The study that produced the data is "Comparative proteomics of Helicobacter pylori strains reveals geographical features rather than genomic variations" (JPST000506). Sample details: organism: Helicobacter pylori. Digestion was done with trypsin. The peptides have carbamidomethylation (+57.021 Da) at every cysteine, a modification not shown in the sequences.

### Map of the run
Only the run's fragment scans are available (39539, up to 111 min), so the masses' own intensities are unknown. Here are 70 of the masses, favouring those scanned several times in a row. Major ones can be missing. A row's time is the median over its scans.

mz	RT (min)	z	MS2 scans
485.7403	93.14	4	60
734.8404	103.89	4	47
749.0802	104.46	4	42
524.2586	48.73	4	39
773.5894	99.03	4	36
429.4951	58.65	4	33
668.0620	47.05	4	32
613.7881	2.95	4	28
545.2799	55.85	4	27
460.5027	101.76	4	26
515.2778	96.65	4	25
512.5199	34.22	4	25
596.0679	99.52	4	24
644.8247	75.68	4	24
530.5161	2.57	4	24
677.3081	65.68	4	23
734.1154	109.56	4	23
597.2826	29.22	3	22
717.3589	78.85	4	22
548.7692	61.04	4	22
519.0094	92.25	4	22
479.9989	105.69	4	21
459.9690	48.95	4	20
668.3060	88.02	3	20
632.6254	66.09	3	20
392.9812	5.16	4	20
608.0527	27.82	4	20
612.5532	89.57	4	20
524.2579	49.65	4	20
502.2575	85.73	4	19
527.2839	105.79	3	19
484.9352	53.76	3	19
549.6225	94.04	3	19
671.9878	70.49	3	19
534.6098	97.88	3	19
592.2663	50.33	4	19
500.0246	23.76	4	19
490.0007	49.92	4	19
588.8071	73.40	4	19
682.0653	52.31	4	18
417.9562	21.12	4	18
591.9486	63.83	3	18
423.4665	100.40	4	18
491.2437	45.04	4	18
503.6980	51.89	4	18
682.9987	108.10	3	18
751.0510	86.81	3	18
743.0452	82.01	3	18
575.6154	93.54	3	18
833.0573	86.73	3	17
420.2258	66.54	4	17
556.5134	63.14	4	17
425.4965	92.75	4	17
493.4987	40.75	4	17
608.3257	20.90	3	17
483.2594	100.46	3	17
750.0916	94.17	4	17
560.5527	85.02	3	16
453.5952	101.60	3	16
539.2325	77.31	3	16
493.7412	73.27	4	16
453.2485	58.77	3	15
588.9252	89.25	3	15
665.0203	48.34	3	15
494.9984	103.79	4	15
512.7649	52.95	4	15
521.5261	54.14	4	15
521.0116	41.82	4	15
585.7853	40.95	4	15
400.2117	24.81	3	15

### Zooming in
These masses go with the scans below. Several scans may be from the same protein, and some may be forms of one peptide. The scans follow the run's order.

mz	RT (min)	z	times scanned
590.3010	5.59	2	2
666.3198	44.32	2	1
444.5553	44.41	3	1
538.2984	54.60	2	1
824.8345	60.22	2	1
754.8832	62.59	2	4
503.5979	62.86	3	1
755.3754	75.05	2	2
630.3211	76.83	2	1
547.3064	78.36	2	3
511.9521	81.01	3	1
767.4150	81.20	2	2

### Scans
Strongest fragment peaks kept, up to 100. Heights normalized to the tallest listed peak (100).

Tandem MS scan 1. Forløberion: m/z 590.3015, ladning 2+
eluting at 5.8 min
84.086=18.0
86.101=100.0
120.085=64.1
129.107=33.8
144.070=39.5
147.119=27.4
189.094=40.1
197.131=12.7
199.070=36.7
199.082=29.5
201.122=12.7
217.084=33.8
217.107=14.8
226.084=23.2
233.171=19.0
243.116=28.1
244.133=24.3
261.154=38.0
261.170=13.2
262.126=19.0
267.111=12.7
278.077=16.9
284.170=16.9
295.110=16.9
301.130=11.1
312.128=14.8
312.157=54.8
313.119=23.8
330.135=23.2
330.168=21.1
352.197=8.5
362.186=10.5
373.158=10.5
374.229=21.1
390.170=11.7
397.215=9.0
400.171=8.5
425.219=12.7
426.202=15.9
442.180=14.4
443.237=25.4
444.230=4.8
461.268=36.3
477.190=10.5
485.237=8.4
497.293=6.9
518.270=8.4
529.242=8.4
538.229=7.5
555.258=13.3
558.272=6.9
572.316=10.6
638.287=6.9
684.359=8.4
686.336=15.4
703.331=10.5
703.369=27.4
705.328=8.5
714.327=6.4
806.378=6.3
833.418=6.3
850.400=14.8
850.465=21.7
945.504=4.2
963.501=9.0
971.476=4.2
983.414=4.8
Best match: DTLFNQSLNK 99%
Assignments:
312.157: b3-18
189.094: a2
261.154: y2
199.070: b2-18
461.268: y4
217.084: b2
147.119: y1
703.369: y6
244.133: y2-17
850.465: y7
374.229: y3
330.168: b3
686.336: y6-17
572.316: y5-17
963.501: y8
352.197: y6^2
806.378: b7
833.418: y7-17
444.230: y4-17
945.504: y8-18

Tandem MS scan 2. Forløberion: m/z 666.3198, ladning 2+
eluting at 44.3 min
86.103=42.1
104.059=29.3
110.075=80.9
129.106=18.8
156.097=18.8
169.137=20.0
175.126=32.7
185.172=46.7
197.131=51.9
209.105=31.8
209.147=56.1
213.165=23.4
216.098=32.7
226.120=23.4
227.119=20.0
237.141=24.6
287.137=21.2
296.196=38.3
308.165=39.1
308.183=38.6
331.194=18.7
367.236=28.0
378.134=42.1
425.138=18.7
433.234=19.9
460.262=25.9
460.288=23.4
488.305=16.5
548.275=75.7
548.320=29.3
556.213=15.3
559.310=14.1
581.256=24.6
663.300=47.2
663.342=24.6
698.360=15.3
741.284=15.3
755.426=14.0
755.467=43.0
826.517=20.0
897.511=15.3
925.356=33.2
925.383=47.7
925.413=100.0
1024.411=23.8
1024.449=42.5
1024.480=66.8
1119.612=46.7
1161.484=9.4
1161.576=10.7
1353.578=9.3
Best match: VAHVFDDMLER 99%
Assignments:
925.413: y7
548.275: y4
1024.480: y8
663.300: y5
308.165: b3
175.126: y1
581.256: y9^2
287.137: y2-17
1161.576: y9

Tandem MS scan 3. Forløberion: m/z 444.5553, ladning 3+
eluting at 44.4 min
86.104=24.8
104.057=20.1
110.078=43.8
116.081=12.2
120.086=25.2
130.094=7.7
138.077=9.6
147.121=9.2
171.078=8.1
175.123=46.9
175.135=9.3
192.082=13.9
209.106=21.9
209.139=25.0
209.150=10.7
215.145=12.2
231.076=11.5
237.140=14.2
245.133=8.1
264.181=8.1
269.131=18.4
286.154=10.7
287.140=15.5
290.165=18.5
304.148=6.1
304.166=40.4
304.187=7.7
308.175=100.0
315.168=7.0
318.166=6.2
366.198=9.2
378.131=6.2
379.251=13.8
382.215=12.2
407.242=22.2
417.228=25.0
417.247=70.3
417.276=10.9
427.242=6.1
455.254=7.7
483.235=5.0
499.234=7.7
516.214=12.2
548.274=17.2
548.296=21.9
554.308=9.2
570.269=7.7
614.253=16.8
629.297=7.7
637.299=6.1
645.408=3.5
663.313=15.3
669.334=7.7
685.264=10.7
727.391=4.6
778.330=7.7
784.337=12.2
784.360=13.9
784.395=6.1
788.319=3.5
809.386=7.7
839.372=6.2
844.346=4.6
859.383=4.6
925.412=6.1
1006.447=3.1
The same neutral mass as scan 2, at another charge and at about the same time. The peaks in common include that scan's y1, y5 and y7.
Best match: VAHVFDDMLER 99%
Assignments:
308.175: b3
417.247: y3
175.123: y1
304.166: y2
209.139: int. HV-28
407.242: b4
209.106: int. AH
548.296: y4
290.165: b3-18
287.140: y2-17
663.313: y5
237.140: int. HV
784.360: b7
379.251: a4
286.154: y2-18
554.308: b5
245.133: int. ML
669.334: b6
570.269: b10-18^2
499.234: int. HVFD
778.330: y6
378.131: int. FDD
925.412: y7
1006.447: y8-18

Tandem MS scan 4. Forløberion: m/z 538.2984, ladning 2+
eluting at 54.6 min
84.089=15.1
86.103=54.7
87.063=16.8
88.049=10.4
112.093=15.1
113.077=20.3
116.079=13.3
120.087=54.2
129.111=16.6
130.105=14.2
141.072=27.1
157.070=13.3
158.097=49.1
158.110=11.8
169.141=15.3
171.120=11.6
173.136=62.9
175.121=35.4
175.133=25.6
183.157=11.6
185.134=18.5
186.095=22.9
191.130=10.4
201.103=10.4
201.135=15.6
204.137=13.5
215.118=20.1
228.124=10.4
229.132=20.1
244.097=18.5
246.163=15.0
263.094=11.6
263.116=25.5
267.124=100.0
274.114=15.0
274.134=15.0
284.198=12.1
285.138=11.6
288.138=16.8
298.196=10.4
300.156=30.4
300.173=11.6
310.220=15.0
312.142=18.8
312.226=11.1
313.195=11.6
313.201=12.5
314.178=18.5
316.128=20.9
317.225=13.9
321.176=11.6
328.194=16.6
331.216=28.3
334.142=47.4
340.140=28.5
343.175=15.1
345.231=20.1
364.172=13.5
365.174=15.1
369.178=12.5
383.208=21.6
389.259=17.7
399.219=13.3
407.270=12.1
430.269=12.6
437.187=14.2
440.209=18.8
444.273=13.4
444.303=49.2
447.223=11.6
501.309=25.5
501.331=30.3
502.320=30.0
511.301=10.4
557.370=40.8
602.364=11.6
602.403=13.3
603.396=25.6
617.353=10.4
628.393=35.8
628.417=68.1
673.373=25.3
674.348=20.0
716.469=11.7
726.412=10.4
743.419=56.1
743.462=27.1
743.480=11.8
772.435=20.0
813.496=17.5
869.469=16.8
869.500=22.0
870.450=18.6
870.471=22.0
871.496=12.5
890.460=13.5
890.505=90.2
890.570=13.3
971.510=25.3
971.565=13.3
Best match: NAFDAIVVAR 99%
Assignments:
890.505: y8
628.417: y6
444.303: y4
158.097: a2
334.142: int. AFD
557.370: y5
175.121: y1
300.156: int. DAI
743.462: y7
186.095: b2
316.128: b3-17
229.132: y2-17
345.231: y3
328.194: y3-17
246.163: y2
284.198: int. AIV
726.412: y7-17

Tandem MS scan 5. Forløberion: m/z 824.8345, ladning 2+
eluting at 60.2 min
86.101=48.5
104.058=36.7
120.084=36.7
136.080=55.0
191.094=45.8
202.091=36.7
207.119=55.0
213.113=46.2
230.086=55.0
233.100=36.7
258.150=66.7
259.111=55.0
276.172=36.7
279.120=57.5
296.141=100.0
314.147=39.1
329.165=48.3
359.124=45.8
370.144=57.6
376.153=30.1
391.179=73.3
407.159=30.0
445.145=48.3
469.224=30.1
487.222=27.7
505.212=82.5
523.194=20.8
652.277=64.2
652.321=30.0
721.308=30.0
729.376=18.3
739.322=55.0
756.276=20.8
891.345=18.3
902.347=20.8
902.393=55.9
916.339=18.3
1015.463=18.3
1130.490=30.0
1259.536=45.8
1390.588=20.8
Best match: GGGSMEDLYSFNDEK 99%
Assignments:
505.212: y4
391.179: y3
258.150: y2-18
652.277: y5
902.393: y7
259.111: b4
739.322: y6
1259.536: y10
721.308: y6-18
1130.490: y9
487.222: y4-18
1390.588: y11
1015.463: y8

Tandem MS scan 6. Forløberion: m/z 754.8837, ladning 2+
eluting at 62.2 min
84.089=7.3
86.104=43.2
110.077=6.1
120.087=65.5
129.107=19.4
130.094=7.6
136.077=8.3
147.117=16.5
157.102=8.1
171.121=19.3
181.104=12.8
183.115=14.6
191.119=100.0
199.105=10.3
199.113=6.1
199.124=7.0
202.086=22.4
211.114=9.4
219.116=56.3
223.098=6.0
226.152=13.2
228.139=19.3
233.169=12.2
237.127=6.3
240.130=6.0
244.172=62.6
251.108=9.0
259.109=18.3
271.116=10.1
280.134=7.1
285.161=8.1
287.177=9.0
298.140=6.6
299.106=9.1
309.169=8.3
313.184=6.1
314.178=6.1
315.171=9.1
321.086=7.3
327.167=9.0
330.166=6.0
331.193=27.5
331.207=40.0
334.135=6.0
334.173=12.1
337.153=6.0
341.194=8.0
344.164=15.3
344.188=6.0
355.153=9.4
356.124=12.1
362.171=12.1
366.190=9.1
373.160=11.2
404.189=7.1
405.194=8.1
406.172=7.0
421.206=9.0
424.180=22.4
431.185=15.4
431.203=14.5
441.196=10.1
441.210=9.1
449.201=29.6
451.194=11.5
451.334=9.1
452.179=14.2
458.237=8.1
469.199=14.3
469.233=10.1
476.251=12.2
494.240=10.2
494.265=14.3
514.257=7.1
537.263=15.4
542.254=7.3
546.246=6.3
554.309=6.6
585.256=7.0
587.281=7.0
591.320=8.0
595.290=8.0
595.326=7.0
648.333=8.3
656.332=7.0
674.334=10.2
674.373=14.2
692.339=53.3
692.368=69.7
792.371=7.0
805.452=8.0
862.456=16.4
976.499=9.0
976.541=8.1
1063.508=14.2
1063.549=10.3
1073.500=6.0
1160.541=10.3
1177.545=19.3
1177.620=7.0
Best match: AFLNSNGLPTYSPK 99%
Assignments:
191.119: a2
692.368: y6
244.172: y2
219.116: b2
449.201: int. PTYS
331.193: y3
259.109: int. SNG
147.117: y1
862.456: y8
344.164: int. PTY-18
494.265: y4
476.251: y4-18
362.171: int. PTY
1160.541: b11-18
1063.549: y10
674.334: y6-18
315.171: int. LNS
976.499: y9
136.077: imm. Y
285.161: int. NGL
805.452: y7
595.326: y5
1177.620: y11
313.184: y3-18
314.178: b3-18

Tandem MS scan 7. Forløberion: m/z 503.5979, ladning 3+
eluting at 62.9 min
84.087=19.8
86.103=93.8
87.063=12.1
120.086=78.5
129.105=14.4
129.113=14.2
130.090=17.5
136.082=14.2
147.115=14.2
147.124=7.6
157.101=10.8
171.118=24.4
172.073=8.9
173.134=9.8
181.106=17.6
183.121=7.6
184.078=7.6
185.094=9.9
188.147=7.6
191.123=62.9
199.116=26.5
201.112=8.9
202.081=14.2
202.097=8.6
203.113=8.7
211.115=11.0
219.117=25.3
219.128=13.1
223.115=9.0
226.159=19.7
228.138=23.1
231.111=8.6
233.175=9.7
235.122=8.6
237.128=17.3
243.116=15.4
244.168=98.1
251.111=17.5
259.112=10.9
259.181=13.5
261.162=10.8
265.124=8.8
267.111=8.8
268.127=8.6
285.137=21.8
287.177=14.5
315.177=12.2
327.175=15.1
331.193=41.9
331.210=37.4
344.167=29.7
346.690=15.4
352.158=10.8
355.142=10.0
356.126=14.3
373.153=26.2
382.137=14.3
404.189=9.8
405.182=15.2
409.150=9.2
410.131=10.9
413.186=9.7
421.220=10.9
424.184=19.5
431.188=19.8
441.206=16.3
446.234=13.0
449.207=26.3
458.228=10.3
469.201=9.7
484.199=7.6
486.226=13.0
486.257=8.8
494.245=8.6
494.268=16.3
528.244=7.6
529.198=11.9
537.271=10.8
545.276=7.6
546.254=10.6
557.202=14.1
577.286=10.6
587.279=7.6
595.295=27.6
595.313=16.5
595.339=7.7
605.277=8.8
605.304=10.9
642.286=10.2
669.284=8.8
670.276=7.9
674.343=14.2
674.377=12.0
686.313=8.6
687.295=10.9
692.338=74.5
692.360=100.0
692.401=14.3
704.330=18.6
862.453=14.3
The same neutral mass as scan 6, at another charge. The peaks in common include that scan's b2, y1, y2, y3, y4, y5, y6 and y8.
Best match: AFLNSNGLPTYSPK 99%
Assignments:
692.360: y6
244.168: y2
191.123: a2
331.193: y3
449.207: int. PTYS
373.153: int. NSNG
219.117: b2
226.159: y2-18
704.330: b7
130.090: y1-17
595.313: y5
494.268: y4
346.690: y6^2
129.105: y1-18
862.453: y8
147.115: y1
674.343: y6-18
446.234: b4
687.295: b7-17
157.101: y3-18^2
352.158: int. TYS
546.254: int. PTYSP
577.286: y5-18
686.313: b7-18

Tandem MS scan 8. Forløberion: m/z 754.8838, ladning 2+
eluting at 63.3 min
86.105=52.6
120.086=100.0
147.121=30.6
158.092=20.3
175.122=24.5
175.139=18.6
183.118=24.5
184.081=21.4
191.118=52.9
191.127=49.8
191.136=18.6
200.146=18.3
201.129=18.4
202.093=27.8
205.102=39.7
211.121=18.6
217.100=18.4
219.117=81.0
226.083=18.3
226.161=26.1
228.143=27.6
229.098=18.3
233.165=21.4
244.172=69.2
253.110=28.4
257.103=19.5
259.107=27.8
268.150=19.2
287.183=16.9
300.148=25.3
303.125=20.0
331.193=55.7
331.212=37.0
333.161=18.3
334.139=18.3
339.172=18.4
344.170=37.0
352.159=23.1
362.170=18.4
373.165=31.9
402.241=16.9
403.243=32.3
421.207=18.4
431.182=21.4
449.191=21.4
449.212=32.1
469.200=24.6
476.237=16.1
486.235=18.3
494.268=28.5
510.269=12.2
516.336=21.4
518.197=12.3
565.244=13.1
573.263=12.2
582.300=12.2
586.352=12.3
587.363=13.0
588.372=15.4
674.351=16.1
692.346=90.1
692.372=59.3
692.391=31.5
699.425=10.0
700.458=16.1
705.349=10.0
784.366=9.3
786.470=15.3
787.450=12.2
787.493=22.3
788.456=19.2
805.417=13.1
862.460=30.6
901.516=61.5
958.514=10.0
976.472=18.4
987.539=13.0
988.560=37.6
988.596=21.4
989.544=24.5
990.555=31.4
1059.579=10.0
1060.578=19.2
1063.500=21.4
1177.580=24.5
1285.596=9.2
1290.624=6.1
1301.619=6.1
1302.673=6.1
The same precursor as scan 6. The peaks in common include that scan's b2, y2, y3, y4, y6 and y8.
Best match: AFLNSNGLPTYSPK 99%
Assignments:
219.117: b2
244.172: y2
692.372: y6
331.193: y3
191.118: a2
862.460: y8
494.268: y4
1177.580: y11
1063.500: y10
362.170: int. PTY
976.472: y9
476.237: y4-18
674.351: y6-18
805.417: y7
787.450: y7-18
958.514: y9-18
1290.624: y12
Probably co-isolated: FGENASNSLALNLR (2+, m/z 753.38): y1 175.122, b3 334.139, y3 402.241, y7 786.470, y9 987.539

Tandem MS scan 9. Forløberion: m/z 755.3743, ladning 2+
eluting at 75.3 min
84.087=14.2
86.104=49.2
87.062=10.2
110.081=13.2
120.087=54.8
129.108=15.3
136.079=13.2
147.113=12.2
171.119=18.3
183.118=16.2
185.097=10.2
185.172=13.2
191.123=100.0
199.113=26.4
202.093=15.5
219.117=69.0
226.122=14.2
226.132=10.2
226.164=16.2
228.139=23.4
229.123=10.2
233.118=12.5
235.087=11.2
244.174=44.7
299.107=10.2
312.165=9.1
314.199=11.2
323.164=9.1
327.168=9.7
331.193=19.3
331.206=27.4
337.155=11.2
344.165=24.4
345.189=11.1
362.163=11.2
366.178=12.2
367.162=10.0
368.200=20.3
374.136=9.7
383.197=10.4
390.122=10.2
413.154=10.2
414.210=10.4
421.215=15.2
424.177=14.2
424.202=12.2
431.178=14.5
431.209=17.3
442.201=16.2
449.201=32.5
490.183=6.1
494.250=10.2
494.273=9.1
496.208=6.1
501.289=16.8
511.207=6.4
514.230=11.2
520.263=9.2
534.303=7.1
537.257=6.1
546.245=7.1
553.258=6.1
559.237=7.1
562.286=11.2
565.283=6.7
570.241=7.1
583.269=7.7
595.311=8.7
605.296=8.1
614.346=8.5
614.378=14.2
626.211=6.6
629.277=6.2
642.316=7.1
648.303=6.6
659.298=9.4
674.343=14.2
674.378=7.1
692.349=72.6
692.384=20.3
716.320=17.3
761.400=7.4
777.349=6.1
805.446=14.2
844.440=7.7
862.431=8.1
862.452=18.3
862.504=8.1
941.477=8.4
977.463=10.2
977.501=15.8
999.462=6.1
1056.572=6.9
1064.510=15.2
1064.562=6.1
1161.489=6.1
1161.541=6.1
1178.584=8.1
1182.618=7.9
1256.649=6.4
Against scan 7, the neutral mass is about 0.96 Da heavier. Shared peaks include that scan's b2, y1, y2, y3, y5, y6 and y8.
Best match: AFLNSN[+0.9840]GLPTYSPK 99%
Assignments:
191.123: a2
692.349: y6
219.117: b2
244.174: y2
449.201: int. PTYS
331.193: y3
862.452: y8
977.501: y9
1064.510: y10
674.343: y6-18
805.446: y7
147.113: y1
314.199: b3-18
383.197: int. N[+0.9840]GLP
494.250: y4
374.136: int. NSN[+0.9840]G
595.311: y5
1178.584: y11
844.440: y8-18
648.303: b6
999.462: b10-17
1161.541: b11-18

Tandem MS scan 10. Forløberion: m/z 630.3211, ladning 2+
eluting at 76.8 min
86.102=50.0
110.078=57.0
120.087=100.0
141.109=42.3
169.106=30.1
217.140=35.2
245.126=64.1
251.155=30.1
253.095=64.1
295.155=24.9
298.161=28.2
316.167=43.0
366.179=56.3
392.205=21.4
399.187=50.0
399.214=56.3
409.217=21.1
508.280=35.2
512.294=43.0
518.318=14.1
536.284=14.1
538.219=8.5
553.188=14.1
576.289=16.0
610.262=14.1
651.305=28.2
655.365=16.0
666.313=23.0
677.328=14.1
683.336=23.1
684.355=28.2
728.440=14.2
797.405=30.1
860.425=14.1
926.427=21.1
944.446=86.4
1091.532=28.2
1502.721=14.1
Best match: APFFLGDLHDK 99%
Assignments:
944.446: y8
366.179: int. DLH
399.214: y7^2
399.187: y3
316.167: b3
512.294: y4
797.405: y7
298.161: b3-18
684.355: y6
1091.532: y9
666.313: y6-18
610.262: y5-17
677.328: int. PFFLGD

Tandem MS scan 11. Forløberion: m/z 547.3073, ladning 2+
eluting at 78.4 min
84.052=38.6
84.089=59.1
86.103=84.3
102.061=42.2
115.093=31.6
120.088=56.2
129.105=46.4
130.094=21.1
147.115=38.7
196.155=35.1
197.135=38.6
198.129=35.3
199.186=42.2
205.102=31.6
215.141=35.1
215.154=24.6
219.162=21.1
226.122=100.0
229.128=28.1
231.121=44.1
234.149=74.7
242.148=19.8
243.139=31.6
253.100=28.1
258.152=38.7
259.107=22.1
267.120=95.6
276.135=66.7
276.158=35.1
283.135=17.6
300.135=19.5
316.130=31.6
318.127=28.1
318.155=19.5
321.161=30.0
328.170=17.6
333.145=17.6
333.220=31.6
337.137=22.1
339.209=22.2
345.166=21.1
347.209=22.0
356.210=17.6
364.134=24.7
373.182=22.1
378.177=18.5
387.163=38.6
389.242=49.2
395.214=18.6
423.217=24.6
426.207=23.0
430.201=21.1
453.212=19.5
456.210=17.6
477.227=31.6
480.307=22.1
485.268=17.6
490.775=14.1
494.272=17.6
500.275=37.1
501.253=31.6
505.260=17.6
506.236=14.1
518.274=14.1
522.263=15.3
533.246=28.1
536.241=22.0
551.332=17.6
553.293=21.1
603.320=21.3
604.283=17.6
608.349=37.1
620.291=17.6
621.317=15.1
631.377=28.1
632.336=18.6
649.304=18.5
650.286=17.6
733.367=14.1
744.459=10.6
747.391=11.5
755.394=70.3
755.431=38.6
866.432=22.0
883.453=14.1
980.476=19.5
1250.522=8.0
Best match: LPQFGAFVSK 90%
Assignments:
234.149: y2
755.394: y7
129.105: y1-18
147.115: y1
608.349: y6
276.158: y5^2
333.220: y3
339.209: b3
480.307: y4
866.432: y8-17
551.332: y5
490.775: y9^2
883.453: y8

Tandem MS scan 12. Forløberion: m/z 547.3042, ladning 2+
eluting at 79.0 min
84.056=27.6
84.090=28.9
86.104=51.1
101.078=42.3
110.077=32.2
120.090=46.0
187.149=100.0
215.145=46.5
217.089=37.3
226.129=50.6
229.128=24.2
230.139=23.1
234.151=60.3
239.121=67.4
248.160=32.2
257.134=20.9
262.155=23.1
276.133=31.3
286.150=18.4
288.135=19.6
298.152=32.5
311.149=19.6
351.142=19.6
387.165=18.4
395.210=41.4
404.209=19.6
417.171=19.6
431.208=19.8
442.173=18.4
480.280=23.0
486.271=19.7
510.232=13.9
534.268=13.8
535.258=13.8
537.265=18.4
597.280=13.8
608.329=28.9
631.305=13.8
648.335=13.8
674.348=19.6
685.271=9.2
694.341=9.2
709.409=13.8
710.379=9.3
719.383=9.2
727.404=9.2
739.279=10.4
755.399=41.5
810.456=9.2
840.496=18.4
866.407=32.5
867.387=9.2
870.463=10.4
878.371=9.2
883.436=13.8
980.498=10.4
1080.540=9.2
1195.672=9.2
The same precursor as scan 11. The peaks in common include scan 11's y2, y7 and y8.
Best match: LPQFGAFVSK 99%
Assignments:
234.151: y2
755.399: y7
866.407: y8-17
608.329: y6
480.280: y4
486.271: b4
534.268: y5-17
597.280: b6-17
883.436: y8
980.498: y9

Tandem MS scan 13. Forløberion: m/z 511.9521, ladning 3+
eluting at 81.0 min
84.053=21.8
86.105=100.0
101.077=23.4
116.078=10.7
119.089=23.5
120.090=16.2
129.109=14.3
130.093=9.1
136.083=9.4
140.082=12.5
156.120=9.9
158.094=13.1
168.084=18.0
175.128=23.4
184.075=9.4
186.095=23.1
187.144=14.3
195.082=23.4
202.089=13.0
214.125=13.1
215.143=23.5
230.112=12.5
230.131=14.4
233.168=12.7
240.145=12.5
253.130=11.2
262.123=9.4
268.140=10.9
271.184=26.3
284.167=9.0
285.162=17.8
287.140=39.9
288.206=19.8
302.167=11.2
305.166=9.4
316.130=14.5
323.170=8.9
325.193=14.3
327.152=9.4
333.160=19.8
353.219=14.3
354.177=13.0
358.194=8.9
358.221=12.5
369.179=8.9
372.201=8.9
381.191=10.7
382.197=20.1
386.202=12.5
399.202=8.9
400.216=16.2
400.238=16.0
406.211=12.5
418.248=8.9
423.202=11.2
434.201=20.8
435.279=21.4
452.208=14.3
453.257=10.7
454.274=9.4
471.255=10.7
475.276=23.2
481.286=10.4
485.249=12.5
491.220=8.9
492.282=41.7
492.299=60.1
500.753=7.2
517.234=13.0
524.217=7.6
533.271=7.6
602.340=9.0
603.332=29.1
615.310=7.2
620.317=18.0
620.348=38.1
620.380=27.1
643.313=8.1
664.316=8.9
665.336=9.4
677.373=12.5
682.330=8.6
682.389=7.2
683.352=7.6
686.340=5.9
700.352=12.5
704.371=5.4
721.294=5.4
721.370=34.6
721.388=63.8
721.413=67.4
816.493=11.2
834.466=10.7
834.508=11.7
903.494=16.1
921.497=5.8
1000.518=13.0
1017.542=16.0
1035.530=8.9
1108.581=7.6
Best match: ITQGVNSLTQGFIR 99%
Assignments:
721.388: y6
492.299: y4
620.348: y5
603.332: y5-17
271.184: y2-17
215.143: b2
475.276: y4-17
435.279: y3
434.201: int. TQGF
382.197: b4-18
288.206: y2
400.216: b4
903.494: y8-18
1017.542: y9-18
187.144: a2
325.193: b3-18
158.094: y1-17
386.202: int. TQGV
700.352: b7
302.167: y5-17^2
816.493: y7-18
834.466: y7
481.286: b5-18
399.202: int. QGVN
418.248: y3-17
1035.530: y9
682.330: b7-18
683.352: b7-17
921.497: y8
704.371: y6-17

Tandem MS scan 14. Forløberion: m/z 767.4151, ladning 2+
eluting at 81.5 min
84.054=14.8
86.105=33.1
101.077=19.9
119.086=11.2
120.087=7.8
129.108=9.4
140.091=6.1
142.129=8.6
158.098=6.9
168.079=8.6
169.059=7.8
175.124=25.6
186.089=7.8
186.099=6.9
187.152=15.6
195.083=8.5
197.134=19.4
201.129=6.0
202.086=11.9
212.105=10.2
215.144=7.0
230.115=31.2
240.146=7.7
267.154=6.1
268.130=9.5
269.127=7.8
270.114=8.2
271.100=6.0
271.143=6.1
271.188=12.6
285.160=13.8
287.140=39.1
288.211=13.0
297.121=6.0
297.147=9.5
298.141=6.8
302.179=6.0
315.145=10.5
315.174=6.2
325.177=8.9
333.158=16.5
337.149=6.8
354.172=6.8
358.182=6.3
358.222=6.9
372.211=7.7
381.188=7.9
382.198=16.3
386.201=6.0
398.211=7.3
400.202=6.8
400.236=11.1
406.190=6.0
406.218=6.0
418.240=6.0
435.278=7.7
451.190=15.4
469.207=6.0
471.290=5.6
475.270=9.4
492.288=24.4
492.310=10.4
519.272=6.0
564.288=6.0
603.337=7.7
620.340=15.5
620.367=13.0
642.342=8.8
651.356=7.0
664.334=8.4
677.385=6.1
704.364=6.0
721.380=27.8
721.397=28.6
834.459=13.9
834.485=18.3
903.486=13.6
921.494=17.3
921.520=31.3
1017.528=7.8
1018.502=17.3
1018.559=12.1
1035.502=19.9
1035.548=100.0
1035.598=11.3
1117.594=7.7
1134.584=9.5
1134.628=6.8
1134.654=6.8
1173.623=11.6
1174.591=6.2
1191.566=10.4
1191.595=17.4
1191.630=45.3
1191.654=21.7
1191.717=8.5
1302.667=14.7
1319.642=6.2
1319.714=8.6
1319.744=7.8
The same neutral mass as scan 13, at another charge. The peaks in common include scan 13's b2, y2, y3, y4, y5, y6, y7 and y9.
Best match: ITQGVNSLTQGFIR 99%
Assignments:
1035.548: y9
287.140: int. TQG
921.520: y8
721.397: y6
175.124: y1
492.288: y4
1191.654: y11
197.134: b2-18
834.485: y7
333.158: int. QGF
382.198: b4-18
620.340: y5
1302.667: y12-17
285.160: int. QGV
903.486: y8-18
288.211: y2
1018.559: y9-17
1173.623: y11-18
475.270: y4-17
325.177: b3-18
1319.714: y12
269.127: int. TQG-18
1017.528: y9-18
435.278: y3
603.337: y5-17
1117.594: y10-17
215.144: b2
651.356: y12-18^2
158.098: y1-17
1134.628: y10
315.174: int. NSL
1174.591: y11-17
271.143: int. GVN
704.364: y6-17
386.201: int. TQGV
418.240: y3-17

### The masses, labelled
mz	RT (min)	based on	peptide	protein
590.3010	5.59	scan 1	DTLFNQSLNK	cmoA
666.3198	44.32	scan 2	VAHVFDDMLER	cmoA
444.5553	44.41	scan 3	VAHVFDDMLER	cmoA
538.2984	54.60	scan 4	NAFDAIVVAR	xseA
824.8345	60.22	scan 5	GGGSMEDLYSFNDEK	xseA
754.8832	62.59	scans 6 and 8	AFLNSNGLPTYSPK	a variant or close relative of Kinase inhibitor protein (A0AAD1G3J1)
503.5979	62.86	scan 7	AFLNSNGLPTYSPK	a variant or close relative of Kinase inhibitor protein (A0AAD1G3J1)
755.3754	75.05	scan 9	AFLNSN[+0.9840]GLPTYSPK	a variant or close relative of Kinase inhibitor protein (A0AAD1G3J1)
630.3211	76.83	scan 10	APFFLGDLHDK	Kinase inhibitor protein (A0AAD1G3J1)
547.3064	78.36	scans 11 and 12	LPQFGAFVSK	xseA
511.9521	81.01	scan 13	ITQGVNSLTQGFIR	Kinase inhibitor protein (A0AAD1G3J1)
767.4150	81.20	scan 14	ITQGVNSLTQGFIR	Kinase inhibitor protein (A0AAD1G3J1)

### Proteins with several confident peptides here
- Scans 1, 2 and 3: 2 peptides of Carboxy-S-adenosyl-L-methionine synthase (cmoA, A0AAE5NZX5). These scans cover residues 3-12 and 20-30 of its 247 residues.
- Scans 4, 5, 11 and 12: 3 peptides of Exodeoxyribonuclease 7 large subunit (xseA, A0A238GTY0). These scans cover residues 196-220 and 377-386 of its 421 residues.
- Scans 6, 7, 8, 9, 10, 13 and 14: 3 peptides of Kinase inhibitor protein (HPATCC43504_00444, A0AAD1G3J1) or of its close relatives.